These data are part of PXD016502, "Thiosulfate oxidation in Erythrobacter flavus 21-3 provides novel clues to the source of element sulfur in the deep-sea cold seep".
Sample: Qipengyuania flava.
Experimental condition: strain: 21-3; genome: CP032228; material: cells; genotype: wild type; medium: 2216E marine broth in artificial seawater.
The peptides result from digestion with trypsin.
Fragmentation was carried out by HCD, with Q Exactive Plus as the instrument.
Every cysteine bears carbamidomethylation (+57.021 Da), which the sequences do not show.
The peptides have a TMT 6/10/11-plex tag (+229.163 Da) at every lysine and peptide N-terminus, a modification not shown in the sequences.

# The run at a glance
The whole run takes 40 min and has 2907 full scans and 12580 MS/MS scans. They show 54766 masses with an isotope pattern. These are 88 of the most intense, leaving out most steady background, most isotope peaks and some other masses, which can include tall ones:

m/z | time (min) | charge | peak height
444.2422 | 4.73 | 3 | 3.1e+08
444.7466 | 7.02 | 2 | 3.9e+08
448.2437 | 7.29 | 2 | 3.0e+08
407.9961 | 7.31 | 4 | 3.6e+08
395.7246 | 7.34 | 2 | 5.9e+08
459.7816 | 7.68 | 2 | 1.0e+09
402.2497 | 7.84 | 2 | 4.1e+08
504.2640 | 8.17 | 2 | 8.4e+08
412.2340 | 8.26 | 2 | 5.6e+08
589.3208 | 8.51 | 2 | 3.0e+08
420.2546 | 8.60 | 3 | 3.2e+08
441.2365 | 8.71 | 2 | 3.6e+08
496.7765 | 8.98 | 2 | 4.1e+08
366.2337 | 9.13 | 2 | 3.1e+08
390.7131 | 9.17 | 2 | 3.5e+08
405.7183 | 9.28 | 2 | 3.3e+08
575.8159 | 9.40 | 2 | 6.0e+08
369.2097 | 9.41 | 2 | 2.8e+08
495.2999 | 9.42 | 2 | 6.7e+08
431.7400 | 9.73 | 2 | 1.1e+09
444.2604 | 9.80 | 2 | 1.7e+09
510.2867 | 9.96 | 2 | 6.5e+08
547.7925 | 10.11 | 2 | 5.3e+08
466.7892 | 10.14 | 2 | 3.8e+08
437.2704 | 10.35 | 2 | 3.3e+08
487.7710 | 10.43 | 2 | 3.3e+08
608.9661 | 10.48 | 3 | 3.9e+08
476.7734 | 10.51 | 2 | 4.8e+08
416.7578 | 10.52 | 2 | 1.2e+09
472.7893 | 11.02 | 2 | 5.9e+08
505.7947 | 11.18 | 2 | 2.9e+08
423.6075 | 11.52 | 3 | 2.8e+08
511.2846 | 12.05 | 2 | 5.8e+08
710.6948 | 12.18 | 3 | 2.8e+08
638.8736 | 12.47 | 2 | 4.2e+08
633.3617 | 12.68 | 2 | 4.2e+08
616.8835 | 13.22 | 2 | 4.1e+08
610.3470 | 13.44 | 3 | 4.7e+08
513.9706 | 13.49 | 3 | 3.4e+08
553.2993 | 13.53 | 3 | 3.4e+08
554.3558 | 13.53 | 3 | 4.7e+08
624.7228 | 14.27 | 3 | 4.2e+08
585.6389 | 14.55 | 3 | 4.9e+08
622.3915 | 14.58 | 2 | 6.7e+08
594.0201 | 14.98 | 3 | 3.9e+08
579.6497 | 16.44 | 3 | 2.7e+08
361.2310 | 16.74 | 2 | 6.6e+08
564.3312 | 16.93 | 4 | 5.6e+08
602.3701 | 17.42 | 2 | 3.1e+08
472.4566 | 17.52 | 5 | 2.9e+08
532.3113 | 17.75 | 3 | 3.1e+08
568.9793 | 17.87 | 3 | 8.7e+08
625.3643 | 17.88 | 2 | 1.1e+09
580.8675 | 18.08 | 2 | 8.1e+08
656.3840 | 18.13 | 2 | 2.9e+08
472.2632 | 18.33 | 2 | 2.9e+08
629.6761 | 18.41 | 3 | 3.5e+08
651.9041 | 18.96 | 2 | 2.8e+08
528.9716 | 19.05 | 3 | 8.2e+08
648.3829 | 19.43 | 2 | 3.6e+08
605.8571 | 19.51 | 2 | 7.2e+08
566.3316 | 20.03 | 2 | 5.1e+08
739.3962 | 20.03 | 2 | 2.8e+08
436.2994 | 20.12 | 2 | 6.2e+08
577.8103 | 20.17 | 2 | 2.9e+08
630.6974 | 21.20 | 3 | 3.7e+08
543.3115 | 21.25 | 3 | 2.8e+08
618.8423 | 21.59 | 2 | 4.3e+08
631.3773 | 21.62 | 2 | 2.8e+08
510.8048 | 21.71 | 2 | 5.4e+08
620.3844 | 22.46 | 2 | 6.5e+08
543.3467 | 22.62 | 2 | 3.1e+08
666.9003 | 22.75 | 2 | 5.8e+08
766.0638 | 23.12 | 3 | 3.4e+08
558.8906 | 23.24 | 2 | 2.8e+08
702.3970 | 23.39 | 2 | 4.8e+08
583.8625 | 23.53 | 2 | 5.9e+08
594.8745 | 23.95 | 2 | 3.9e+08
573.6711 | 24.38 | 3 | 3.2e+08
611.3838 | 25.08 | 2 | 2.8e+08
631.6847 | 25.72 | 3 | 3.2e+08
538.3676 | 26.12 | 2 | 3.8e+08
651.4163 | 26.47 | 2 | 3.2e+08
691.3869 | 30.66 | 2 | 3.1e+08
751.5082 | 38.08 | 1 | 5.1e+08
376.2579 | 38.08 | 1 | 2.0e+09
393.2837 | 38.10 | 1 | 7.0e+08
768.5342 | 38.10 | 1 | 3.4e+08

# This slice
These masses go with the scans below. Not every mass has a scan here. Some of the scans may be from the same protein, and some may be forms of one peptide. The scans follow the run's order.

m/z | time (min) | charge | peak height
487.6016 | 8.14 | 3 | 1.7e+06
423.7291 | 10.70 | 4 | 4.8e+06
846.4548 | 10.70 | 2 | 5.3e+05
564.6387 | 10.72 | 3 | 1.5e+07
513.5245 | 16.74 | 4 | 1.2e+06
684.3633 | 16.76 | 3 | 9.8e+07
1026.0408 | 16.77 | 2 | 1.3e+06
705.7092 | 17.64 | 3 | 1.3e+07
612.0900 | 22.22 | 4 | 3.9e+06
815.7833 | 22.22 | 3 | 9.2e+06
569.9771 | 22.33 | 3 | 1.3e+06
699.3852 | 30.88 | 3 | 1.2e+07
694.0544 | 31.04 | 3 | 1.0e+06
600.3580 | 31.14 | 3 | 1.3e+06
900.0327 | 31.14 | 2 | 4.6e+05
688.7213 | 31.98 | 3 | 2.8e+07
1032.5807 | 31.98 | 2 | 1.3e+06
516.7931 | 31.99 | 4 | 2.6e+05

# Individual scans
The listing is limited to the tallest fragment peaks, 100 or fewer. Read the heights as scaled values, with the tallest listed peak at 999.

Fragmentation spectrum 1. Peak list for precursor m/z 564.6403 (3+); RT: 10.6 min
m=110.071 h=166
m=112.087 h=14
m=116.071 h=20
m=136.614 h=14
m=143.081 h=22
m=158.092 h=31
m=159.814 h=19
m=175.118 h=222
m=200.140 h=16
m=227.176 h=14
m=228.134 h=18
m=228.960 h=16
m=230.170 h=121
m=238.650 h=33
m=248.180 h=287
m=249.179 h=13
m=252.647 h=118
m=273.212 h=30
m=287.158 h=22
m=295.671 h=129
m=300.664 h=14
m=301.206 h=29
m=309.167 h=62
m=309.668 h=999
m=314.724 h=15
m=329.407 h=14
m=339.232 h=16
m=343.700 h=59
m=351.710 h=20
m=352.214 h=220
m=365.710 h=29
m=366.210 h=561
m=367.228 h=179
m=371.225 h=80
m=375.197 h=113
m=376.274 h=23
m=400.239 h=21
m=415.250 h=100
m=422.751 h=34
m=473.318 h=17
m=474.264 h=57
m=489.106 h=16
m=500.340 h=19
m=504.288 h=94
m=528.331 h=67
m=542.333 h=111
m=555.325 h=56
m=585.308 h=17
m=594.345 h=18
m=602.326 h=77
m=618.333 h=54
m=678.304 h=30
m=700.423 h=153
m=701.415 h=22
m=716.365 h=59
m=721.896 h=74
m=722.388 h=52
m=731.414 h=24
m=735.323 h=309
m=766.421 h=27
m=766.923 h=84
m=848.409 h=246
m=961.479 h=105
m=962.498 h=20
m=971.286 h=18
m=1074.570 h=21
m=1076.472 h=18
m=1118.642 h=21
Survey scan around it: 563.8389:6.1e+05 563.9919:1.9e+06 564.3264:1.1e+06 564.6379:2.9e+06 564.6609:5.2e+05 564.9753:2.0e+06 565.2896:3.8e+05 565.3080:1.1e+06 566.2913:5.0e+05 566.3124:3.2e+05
Rank 1: HHNLLIGDSTAER
Probability: 99%
Ion assignments: b3²⁺ (309.668), b4²⁺ (366.210), y7 (735.323), y8 (848.409), y1 (175.118), b1 (367.228), imm H (110.071), whole tag (230.170), b2²⁺ (252.647), y3 (375.197), b2 (504.288), b3 (618.333), b5²⁺ (422.751), y1-NH3 (158.092), y6 (678.304), b4 (731.414), y10 (1074.570), internal NL (228.134), a1 (339.232), internal NL-CO (200.140), internal LL (227.176), imm R-NH3 (112.087), b3-H2O²⁺ (300.664)

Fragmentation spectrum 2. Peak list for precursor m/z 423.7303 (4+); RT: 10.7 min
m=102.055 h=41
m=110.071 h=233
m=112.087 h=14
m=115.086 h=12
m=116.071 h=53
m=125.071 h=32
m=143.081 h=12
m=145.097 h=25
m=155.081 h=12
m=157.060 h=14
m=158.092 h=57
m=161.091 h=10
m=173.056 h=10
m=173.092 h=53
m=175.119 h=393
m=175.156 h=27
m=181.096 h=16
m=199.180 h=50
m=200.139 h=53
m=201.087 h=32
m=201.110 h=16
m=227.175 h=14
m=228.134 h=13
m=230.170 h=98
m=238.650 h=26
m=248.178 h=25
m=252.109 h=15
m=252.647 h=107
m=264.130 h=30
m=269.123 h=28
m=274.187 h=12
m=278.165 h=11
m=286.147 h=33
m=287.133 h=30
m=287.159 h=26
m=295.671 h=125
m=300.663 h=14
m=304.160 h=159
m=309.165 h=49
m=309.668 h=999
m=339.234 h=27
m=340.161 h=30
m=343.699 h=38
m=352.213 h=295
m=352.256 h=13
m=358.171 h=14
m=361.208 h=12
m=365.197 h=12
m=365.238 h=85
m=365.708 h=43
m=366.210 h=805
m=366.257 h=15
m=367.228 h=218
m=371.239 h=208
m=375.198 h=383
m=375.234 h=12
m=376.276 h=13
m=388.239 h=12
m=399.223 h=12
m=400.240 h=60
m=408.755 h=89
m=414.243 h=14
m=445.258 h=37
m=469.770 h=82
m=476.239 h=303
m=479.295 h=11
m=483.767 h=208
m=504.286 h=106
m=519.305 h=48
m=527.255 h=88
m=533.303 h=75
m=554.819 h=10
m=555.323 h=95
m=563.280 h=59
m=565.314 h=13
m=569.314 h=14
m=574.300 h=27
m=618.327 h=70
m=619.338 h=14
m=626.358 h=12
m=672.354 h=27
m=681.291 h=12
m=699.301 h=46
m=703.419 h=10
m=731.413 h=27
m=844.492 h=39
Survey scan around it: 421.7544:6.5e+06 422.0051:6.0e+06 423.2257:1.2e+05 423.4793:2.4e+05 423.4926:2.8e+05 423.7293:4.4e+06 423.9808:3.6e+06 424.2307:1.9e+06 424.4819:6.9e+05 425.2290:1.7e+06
Same neutral mass as scan 1, in a different charge state and at about the same time. The peaks in common include that scan's b2, b2²⁺, b3, b3²⁺, b4, b4²⁺, y1 and y3.
Rank 1: HHNLLIGDSTAER
Probability: 99%
Ion assignments: b3²⁺ (309.668), b4²⁺ (366.210), y1 (175.119), y3 (375.198), imm H (110.071), b1 (367.228), y2 (304.160), b2²⁺ (252.647), b2 (504.286), whole tag (230.170), b3 (618.327), y5 (563.280), y1-NH3 (158.092), internal TA (173.092), internal NL-CO (200.139), internal LL-CO (199.180), imm E (102.055), b5 (844.492), y2-H2O (286.147), internal AE (201.087), y2-NH3 (287.133), a1 (339.234), b4 (731.413), internal TA-CO (145.097), internal HN (252.109), internal LL (227.175), imm R-NH3 (112.087), b3-H2O²⁺ (300.663), b5-NH3²⁺ (414.243), y3-NH3 (358.171), b8²⁺ (565.314), internal NL (228.134), internal LIGD (399.223), internal TA-H2O (155.081), b6²⁺ (479.295), internal GD (173.056), a4 (703.419)

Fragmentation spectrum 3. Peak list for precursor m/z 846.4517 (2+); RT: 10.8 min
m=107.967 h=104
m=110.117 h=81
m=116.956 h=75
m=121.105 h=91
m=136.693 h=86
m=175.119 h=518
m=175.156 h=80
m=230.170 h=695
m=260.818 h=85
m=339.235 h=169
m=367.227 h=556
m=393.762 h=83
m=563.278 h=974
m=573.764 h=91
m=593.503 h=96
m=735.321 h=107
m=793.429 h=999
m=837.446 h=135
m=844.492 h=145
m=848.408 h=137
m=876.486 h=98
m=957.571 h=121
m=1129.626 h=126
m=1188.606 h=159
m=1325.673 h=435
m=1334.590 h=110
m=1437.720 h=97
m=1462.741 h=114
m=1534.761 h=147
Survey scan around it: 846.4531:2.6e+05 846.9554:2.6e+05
The same neutral mass as scan 2, at another charge and at about the same time. The peaks in common include scan 2's b1, b5, y1 and y5.
Rank 1: HHNLLIGDSTAER
Probability: 99%
Ion assignments: y5 (563.278), whole tag (230.170), b1 (367.227), y1 (175.119), y12 (1325.673), a1 (339.235), y11 (1188.606), b5 (844.492), y8 (848.408), p-H2O²⁺ (837.446), b8 (1129.626), b6 (957.571), y7 (735.321)

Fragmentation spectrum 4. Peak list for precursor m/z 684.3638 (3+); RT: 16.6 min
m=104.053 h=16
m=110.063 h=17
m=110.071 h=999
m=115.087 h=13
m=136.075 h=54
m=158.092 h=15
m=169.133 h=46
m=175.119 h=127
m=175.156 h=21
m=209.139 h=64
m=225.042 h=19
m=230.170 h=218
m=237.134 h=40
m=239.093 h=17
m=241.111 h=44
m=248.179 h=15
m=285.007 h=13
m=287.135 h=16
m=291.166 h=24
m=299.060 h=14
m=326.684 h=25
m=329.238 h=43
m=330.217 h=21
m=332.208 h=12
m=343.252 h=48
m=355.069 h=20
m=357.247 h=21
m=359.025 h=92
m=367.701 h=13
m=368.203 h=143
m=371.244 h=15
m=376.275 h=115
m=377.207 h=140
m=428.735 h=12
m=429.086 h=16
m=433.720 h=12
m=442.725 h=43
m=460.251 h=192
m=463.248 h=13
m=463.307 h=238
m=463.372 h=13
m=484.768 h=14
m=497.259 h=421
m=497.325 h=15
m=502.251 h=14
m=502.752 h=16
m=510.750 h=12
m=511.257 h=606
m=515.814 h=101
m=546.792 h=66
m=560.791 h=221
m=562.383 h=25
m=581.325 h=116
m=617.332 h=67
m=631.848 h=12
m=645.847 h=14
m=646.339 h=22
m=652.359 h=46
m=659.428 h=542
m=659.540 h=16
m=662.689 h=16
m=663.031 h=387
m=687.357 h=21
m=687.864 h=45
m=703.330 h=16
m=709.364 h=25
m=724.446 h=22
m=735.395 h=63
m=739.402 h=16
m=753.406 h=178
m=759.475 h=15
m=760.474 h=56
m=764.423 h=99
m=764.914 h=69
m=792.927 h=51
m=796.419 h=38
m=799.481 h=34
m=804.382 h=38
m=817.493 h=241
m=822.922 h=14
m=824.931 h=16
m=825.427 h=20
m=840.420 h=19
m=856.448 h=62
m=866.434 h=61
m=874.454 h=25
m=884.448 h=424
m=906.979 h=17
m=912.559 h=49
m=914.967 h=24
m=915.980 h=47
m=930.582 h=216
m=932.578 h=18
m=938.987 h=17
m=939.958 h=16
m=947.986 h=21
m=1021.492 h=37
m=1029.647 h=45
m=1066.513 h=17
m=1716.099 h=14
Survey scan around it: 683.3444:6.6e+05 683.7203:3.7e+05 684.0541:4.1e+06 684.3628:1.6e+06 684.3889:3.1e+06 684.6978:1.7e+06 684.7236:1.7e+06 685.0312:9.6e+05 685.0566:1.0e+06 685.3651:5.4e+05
Rank 1: IIERPM(ox)YVTGADGVER
Probability: 90%
Ion assignments: p-CH4SO³⁺ (663.031), whole tag (230.170), y4 (460.251), y1 (175.119), imm Y (136.075), b1 (343.252), y8 (804.382), b12²⁺ (796.419), b14²⁺ (874.454), b4-NH3 (724.446), b13²⁺ iso1 (825.427), b15²⁺ (938.987), y10 (1066.513), b13²⁺ (824.931), y2-NH3 (287.135), y7 (703.330), imm M (104.053), y1-NH3 (158.092), b4²⁺ (371.244), b6-NH3²⁺ (484.768)
Probably mixed in: VHDATMHVLGTPVSK, charge 3, m/z 684.05; its peaks: y1 (376.275), y2 (463.307), b3 (581.325), b4 (652.359), y4 (659.428), b5 (753.406), y5 (760.474), y6 (817.493), b6 (884.448), y7 (930.582), y8 (1029.647)

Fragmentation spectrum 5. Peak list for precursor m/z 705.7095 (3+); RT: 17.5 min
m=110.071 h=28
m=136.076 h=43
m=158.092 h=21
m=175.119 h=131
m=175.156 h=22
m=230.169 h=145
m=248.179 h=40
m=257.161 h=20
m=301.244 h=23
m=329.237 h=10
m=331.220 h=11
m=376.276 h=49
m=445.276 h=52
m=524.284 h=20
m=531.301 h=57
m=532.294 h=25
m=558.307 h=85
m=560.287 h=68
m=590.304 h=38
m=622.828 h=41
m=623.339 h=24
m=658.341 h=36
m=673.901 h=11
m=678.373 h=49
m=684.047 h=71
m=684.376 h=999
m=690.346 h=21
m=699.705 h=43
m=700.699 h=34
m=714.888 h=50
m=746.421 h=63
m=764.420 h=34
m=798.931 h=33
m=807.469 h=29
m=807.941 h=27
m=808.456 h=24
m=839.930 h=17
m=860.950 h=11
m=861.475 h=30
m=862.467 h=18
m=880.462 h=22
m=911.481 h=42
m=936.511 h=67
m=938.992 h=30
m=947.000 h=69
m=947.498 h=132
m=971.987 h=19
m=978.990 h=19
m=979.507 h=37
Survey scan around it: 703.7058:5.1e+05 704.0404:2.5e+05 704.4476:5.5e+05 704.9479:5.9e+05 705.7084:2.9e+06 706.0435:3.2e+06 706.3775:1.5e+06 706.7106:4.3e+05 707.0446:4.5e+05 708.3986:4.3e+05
Rank 1: TGGDKM(ox)DEAIVSYVR
Probability: 99%
Ion assignments: p-CH4SO³⁺ (684.376), whole tag (230.169), y1 (175.119), b4 (560.287), y8 (936.511), p-H2O³⁺ (699.705), imm Y (136.076), b7²⁺ (590.304), y7 (807.469), a4 (532.294), y5 (623.339), b9²⁺ (690.346), y1-NH3 (158.092), y2-NH3 (257.161), y4 (524.284), b12²⁺ (839.930), b1 (331.220)

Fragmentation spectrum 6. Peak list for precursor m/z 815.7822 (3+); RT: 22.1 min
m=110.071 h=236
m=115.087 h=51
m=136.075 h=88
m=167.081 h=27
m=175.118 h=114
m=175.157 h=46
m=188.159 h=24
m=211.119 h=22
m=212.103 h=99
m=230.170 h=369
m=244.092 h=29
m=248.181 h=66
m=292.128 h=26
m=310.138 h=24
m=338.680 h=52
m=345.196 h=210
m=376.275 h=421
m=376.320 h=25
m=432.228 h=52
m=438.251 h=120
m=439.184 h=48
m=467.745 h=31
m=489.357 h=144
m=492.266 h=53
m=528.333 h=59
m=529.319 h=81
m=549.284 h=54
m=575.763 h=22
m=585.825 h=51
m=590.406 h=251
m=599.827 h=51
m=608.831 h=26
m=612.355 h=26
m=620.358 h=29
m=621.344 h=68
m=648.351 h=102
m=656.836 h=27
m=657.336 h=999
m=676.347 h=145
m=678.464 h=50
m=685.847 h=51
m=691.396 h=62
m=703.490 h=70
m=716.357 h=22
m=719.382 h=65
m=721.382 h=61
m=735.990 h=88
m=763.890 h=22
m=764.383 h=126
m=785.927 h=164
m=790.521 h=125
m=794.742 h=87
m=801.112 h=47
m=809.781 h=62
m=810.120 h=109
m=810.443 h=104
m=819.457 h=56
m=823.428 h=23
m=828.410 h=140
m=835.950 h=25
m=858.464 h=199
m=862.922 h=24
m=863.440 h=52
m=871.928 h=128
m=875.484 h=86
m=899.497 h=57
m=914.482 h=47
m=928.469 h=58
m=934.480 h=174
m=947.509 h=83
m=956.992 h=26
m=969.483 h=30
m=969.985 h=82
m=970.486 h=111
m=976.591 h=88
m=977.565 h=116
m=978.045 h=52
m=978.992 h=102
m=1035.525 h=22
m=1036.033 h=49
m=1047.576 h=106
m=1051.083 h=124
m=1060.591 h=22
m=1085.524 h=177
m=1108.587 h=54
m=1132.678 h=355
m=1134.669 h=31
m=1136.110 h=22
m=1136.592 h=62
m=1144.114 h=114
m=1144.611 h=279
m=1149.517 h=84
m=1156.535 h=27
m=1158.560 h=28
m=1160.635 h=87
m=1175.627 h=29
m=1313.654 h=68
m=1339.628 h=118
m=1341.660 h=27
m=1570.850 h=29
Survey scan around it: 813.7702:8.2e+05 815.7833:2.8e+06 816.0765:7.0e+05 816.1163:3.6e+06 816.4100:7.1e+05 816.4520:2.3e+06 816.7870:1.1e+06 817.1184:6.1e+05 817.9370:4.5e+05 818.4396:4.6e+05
Rank 1: DFGVARPPEDGVGESITIK
Probability: 99%
Ion assignments: b10²⁺ (657.336), y1 (376.275), whole tag (230.170), y9 (1132.678), y3 (590.406), b1 (345.196), b6-NH3 (858.464), y13²⁺ (785.927), y2 (489.357), b14²⁺ (828.410), b15²⁺ (871.928), y5 (790.521), y18²⁺ (1051.083), b6²⁺ (438.251), b17-NH3²⁺ (970.486), p-H2O³⁺ iso1 (810.120), b4 (648.351), b17²⁺ (978.992), y7 (976.591), b6 (875.484), b17-H2O²⁺ (969.985), y8-H2O²⁺ (529.319), y4 (703.490), b10 (1313.654), b5 (719.382), a5 (691.396), p-H2O³⁺ (809.781), b16²⁺ (928.469), y15²⁺ (899.497), b3 (549.284), b2 (492.266), b9²⁺ (599.827), b11²⁺ (685.847), b18²⁺ iso1 (1036.033), internal PPED (439.184), a4 (620.358), y13 (1570.850), b15-H2O²⁺ (862.922), b13²⁺ (763.890), b18²⁺ (1035.525)

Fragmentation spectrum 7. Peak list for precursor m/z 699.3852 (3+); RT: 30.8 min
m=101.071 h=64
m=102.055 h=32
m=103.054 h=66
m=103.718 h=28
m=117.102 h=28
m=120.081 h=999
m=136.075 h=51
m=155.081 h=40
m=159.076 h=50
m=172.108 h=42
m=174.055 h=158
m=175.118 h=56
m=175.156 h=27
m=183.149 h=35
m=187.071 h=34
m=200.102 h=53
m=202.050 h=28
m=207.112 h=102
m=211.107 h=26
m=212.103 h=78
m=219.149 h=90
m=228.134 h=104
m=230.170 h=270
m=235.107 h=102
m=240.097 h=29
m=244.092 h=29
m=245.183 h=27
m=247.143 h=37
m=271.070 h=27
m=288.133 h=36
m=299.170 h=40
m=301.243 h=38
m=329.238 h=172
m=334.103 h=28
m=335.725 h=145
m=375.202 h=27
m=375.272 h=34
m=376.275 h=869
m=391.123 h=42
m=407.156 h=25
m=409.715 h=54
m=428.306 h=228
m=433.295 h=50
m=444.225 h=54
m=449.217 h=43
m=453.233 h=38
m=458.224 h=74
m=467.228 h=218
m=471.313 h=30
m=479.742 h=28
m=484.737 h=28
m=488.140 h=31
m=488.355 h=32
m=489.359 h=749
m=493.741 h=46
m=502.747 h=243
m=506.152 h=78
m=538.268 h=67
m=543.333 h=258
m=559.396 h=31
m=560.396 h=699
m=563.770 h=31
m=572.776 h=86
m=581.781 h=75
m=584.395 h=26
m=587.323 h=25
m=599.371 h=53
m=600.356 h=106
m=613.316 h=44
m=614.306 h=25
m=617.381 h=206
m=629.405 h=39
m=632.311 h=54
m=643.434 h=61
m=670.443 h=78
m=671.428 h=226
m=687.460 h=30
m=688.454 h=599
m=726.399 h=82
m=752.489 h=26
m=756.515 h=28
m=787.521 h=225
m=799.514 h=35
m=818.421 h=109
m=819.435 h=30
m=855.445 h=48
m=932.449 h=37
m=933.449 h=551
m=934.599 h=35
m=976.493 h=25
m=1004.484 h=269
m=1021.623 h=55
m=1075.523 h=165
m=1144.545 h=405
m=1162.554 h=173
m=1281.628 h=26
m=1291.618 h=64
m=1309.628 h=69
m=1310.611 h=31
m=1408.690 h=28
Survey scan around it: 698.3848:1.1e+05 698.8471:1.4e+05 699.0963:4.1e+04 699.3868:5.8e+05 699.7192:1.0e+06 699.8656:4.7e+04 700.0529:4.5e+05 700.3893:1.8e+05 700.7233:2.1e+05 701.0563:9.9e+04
Rank 1: VVDGW(diox)DAASFVQALK
Probability: 90%
Ion assignments: imm F (120.081), y1 (376.275), y2 (489.359), y3 (560.396), y4 (688.454), b6 (933.449), b9-H2O (1144.545), whole tag (230.170), b7 (1004.484), b3 (543.333), b2 (428.306), y4-NH3 (671.428), y5 (787.521), b9 (1162.554), b1 (329.238), b8 (1075.523), b5 (818.421), b4 (600.356), internal VQ (228.134), internal SF-CO (207.112), internal SF (235.107), internal FV-CO (219.149), y4-H2O (670.443), internal DGW(diox)D (506.152), b10 (1309.628), b10-H2O (1291.618), imm Q (101.071), y7 (1021.623), internal QA (200.102), internal AS (159.076), internal QA-CO (172.108), internal DGW(diox) (391.123), internal VQA (299.170), a1 (301.243), internal FV (247.143), y6 (934.599), internal DA (187.071), b11 (1408.690), internal W(diox)D (334.103), y2²⁺ (245.183), internal FVQ (375.202), a10 (1281.628), a7 (976.493)

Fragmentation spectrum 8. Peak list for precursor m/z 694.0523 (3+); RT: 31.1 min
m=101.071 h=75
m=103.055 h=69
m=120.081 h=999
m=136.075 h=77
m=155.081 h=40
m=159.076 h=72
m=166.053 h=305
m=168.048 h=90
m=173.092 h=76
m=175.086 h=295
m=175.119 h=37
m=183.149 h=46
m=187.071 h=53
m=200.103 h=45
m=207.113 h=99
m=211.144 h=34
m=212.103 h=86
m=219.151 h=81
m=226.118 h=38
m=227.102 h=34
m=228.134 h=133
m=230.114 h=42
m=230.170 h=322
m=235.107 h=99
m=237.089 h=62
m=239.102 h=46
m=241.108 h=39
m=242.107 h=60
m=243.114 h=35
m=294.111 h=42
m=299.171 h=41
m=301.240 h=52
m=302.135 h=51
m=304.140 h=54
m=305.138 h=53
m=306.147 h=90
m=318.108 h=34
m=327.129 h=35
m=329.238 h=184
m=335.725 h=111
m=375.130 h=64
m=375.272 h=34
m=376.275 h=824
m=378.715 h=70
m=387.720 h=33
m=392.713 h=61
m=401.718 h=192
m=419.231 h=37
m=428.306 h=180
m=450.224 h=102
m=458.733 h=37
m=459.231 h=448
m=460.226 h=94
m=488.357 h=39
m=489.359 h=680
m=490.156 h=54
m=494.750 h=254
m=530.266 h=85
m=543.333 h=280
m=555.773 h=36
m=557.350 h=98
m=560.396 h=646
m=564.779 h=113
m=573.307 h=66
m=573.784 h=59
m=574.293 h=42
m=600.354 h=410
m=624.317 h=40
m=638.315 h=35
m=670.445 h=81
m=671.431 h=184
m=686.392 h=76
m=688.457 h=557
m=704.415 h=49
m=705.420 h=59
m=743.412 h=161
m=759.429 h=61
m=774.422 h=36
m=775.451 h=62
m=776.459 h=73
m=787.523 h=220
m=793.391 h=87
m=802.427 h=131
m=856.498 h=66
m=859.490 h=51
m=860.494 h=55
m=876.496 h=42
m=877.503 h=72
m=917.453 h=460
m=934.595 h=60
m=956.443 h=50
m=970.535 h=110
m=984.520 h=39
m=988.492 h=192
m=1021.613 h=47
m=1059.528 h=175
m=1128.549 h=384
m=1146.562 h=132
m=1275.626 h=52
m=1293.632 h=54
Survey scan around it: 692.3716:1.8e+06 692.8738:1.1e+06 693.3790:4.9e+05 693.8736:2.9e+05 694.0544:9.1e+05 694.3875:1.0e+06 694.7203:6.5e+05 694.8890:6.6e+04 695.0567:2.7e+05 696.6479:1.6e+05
Compared with scan 7, the neutral mass is about 16.00 Da lighter. Recurring here: scan 7's b4, y1, y2, y3, y4, y5, y6 and y7. Shifted by that mass: that scan's b5 to 802.427, b6 to 917.453, b7 to 988.492, b8 to 1059.528, b9 to 1146.562.
Rank 1: VVDGW(ox)DAASFVQALK
Probability: 90%
Ion assignments: imm F (120.081), y1 (376.275), y2 (489.359), y3 (560.396), y4 (688.457), b6 (917.453), b4 (600.354), b9-H2O (1128.549), whole tag (230.170), b3 (543.333), y5 (787.523), b7 (988.492), b1 (329.238), y4-NH3 (671.431), b2 (428.306), b8 (1059.528), internal VQ (228.134), b9 (1146.562), b5 (802.427), internal SF-CO (207.113), internal SF (235.107), internal ASF (306.147), internal AAS-H2O (212.103), y4-H2O (670.445), imm Q (101.071), internal AS (159.076), internal DGW(ox) (375.130), y6 (934.595), b10 (1293.632), internal DGW(ox)D (490.156), internal DA (187.071), b10-H2O (1275.626), a1 (301.240), y7 (1021.613), internal QA (200.103), internal AAS (230.114), internal VQA (299.171), internal W(ox)D (318.108)

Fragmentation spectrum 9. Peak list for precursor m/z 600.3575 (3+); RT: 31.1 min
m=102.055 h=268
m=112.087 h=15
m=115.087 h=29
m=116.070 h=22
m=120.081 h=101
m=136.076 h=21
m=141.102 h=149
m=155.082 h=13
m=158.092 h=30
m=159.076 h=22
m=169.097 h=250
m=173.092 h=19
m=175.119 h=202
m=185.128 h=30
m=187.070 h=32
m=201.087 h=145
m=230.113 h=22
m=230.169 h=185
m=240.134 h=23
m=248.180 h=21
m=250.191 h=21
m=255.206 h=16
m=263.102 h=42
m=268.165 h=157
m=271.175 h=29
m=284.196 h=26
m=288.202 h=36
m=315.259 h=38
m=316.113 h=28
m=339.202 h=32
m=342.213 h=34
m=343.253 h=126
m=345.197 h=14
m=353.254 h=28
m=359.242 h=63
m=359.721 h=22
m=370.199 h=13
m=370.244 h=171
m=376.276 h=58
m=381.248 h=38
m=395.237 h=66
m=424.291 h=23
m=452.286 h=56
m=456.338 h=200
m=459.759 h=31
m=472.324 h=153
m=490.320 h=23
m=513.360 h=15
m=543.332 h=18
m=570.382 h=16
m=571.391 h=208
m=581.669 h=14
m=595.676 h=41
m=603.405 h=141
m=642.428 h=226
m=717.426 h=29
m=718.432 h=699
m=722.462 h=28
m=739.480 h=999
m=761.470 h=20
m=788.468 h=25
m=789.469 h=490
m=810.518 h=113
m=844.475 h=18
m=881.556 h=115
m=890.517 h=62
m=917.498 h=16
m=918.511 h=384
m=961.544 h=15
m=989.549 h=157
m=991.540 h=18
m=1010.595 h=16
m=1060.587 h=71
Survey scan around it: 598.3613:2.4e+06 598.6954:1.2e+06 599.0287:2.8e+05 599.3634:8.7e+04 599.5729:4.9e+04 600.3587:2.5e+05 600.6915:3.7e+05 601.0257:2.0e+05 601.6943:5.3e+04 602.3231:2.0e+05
Rank 1: ILFDAEAAPAVIALR
Probability: 99%
Ion assignments: y7 (739.480), b4 (718.432), b5 (789.469), b6 (918.511), imm E (102.055), internal AP (169.097), y6 (642.428), y5 (571.391), y1 (175.119), b2 (456.338), whole tag (230.169), y7²⁺ (370.244), internal PAV (268.165), b7 (989.549), y4 (472.324), internal AP-CO (141.102), internal AE (201.087), b3 (603.405), b1 (343.253), y9 (881.556), y8 (810.518), imm F (120.081), b8 (1060.587), y3 (359.242), a6 (890.517), internal PAVIA (452.286), internal FD (263.102), internal PAVI (381.248), a1 (315.259), y2 (288.202), y3-NH3 (342.213), internal APAV (339.202), internal DA (187.070), internal IA (185.128), y1-NH3 (158.092), y2-NH3 (271.175), internal DAE (316.113), internal AVI (284.196), internal AAP (240.134), internal DA-CO (159.076), a5 (761.470), internal AE-CO (173.092), y10 (1010.595), imm R-NH3 (112.087)

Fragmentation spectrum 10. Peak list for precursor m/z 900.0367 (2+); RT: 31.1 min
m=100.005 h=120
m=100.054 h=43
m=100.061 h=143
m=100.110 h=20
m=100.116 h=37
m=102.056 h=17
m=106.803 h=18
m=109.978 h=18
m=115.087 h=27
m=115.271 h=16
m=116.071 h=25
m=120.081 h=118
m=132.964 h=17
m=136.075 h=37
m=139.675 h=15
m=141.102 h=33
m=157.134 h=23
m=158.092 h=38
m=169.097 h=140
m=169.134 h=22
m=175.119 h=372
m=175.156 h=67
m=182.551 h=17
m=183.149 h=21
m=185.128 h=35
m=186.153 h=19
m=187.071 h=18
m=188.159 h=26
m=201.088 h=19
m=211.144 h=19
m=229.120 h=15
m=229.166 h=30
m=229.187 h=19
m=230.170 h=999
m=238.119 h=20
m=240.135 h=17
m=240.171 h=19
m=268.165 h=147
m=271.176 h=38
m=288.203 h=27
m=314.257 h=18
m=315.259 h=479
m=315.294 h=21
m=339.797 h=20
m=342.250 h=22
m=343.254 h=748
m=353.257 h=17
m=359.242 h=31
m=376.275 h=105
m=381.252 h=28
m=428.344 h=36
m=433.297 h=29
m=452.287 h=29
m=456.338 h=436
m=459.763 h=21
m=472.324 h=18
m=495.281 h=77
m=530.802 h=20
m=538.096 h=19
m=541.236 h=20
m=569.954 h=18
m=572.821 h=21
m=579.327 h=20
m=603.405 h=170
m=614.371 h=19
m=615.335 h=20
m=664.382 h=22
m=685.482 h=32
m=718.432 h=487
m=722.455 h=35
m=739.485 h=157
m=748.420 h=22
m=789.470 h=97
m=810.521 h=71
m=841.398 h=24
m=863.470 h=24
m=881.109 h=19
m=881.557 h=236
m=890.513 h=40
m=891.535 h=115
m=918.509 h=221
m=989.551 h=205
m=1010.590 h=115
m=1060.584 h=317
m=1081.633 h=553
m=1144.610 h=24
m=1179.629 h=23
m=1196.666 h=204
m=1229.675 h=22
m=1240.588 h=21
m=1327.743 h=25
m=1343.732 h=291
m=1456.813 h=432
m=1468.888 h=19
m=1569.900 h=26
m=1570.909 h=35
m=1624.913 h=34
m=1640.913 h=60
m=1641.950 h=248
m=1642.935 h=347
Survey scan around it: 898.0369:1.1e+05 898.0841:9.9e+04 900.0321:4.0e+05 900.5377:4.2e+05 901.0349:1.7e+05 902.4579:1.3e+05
The same neutral mass as scan 9, at another charge and at about the same time. The peaks in common include scan 9's y1, y2, y3, y4, y7, y8, y9 and y10.
Rank 1: ILFDAEAAPAVIALR
Probability: 99%
Ion assignments: whole tag (230.170), b1 (343.254), y11 (1081.633), b4 (718.432), a1 (315.259), b2 (456.338), y14 (1456.813), y1 (175.119), b8 (1060.584), y13 (1343.732), y9 (881.557), b6 (918.509), b7 (989.551), y12 (1196.666), b3 (603.405), y7 (739.485), internal PAV (268.165), internal AP (169.097), imm F (120.081), y10 (1010.590), b5 (789.470), y8 (810.521), a6 (890.513), y1-NH3 (158.092), y2-NH3 (271.176), a2 (428.344), y7-NH3 (722.455), internal IA (185.128), internal AP-CO (141.102), y3 (359.242), internal PAVIA (452.287), internal PAVI (381.252), y2 (288.203), b11 (1327.743), internal IA-CO (157.134), y12-NH3 (1179.629), internal AE (201.088), y4 (472.324), internal DA (187.071), internal AAP (240.135), imm E (102.056)

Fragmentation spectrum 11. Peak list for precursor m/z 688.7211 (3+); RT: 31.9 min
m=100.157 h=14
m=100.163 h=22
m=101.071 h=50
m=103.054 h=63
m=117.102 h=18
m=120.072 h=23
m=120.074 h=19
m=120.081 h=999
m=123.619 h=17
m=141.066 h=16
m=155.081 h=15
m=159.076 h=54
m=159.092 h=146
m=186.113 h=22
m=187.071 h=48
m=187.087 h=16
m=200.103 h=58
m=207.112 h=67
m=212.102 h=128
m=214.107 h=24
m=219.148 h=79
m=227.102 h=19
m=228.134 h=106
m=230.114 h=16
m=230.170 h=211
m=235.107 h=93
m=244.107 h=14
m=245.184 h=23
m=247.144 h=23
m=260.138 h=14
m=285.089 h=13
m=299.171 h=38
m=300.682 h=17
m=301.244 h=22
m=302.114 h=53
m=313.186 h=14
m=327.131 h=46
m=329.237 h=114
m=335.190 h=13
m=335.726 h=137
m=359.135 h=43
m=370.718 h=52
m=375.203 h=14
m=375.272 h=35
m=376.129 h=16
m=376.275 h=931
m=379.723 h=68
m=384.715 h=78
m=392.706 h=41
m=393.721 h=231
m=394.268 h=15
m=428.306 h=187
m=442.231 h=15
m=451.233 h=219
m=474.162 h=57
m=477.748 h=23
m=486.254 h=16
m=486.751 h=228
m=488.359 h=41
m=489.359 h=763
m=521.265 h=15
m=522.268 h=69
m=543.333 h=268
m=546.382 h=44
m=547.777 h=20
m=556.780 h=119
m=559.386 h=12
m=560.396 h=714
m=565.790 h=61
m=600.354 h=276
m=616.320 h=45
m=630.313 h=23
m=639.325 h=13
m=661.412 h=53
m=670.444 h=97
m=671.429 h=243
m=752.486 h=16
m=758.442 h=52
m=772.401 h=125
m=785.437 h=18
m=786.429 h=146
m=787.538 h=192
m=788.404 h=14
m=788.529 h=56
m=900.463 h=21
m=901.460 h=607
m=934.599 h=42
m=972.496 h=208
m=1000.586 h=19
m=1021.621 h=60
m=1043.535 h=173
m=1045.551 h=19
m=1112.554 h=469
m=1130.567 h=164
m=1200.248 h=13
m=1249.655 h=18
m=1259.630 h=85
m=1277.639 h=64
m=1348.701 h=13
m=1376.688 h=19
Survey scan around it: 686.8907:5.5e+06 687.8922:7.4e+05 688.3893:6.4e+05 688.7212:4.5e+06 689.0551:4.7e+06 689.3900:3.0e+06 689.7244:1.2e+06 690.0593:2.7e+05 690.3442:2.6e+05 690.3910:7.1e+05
Compared with scan 8, this peptide measures about 15.99 Da lighter. Recurring here: scan 8's b2, b3, b4, y1, y2, y3, y6 and y7. Moved by the same mass: scan 8's b5 to 786.429, b6 to 901.460, b7 to 972.496, b8 to 1043.535, b9 to 1130.567.
Rank 1: VVDGWDAASFVQALK
Probability: 99%
Ion assignments: imm F (120.081), y1 (376.275), y2 (489.359), y3 (560.396), b6 (901.460), b9-H2O (1112.554), b4 (600.354), b3 (543.333), y4-NH3 (671.429), whole tag (230.170), b7 (972.496), b2 (428.306), b8 (1043.535), b9 (1130.567), imm W (159.092), b5 (786.429), internal AAS-H2O (212.102), b1 (329.237), internal VQ (228.134), y4-H2O (670.444), internal SF (235.107), b10-H2O (1259.630), internal FV-CO (219.148), internal SF-CO (207.112), b10 (1277.639), y7 (1021.621), internal QA (200.103), internal DGWD (474.162), internal AS (159.076), internal WD (302.114), a5 (758.442), imm Q (101.071), internal DA (187.071), internal DGW (359.135), y6 (934.599), internal VQA (299.171), internal FV (247.144), y2²⁺ (245.184), a1 (301.244), internal AS-H2O (141.066), internal AAS (230.114), y5²⁺ (394.268), internal QAL (313.186), internal FVQ (375.203), internal GW (244.107)

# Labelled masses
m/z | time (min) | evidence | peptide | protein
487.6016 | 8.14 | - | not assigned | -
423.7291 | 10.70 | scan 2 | HHNLLIGDSTAER | mreB
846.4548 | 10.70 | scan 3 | HHNLLIGDSTAER | mreB
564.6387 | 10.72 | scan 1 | HHNLLIGDSTAER | mreB
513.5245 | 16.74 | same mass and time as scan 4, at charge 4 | IIERPM(ox)YVTGADGVER | Dihydrolipoamide acetyltransferase component of pyruvate dehydrogenase complex (A0A5P6NBX3)
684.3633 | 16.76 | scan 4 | IIERPM(ox)YVTGADGVER | Dihydrolipoamide acetyltransferase component of pyruvate dehydrogenase complex (A0A5P6NBX3)
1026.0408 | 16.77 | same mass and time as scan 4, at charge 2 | IIERPM(ox)YVTGADGVER | Dihydrolipoamide acetyltransferase component of pyruvate dehydrogenase complex (A0A5P6NBX3)
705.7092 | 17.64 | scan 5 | TGGDKM(ox)DEAIVSYVR | mreB
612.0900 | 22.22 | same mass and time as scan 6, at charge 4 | DFGVARPPEDGVGESITIK | mreB
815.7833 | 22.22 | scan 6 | DFGVARPPEDGVGESITIK | mreB
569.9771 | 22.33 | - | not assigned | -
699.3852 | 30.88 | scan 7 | VVDGW(diox)DAASFVQALK | Dihydrolipoamide acetyltransferase component of pyruvate dehydrogenase complex (A0A5P6NBX3)
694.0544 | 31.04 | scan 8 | VVDGW(ox)DAASFVQALK | Dihydrolipoamide acetyltransferase component of pyruvate dehydrogenase complex (A0A5P6NBX3)
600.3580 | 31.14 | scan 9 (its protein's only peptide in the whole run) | ILFDAEAAPAVIALR | Glycosyltransferase RgtA/B/C/D-like domain-containing protein (A0A5P6NE74) (rests on one peptide)
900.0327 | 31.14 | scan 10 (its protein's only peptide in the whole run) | ILFDAEAAPAVIALR | Glycosyltransferase RgtA/B/C/D-like domain-containing protein (A0A5P6NE74) (rests on one peptide)
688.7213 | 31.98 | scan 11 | VVDGWDAASFVQALK | Dihydrolipoamide acetyltransferase component of pyruvate dehydrogenase complex (A0A5P6NBX3)
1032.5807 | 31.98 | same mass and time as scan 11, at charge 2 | VVDGWDAASFVQALK | Dihydrolipoamide acetyltransferase component of pyruvate dehydrogenase complex (A0A5P6NBX3)
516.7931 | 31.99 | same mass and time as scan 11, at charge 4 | VVDGWDAASFVQALK | Dihydrolipoamide acetyltransferase component of pyruvate dehydrogenase complex (A0A5P6NBX3)

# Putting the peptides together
- Scans 1, 2, 3, 5 and 6: 3 peptides of Cell shape-determining protein MreB (mreB, A0A222EV78, Qipengyuania flava). These scans cover residues 189-203, 205-217 and 221-239 of its 347 residues.
- Scans 4, 7, 8 and 11: 2 peptides of Dihydrolipoamide acetyltransferase component of pyruvate dehydrogenase complex (D0Y83_09785, A0A5P6NBX3, Qipengyuania flava). These scans cover residues 379-394 and 411-425 of its 437 residues.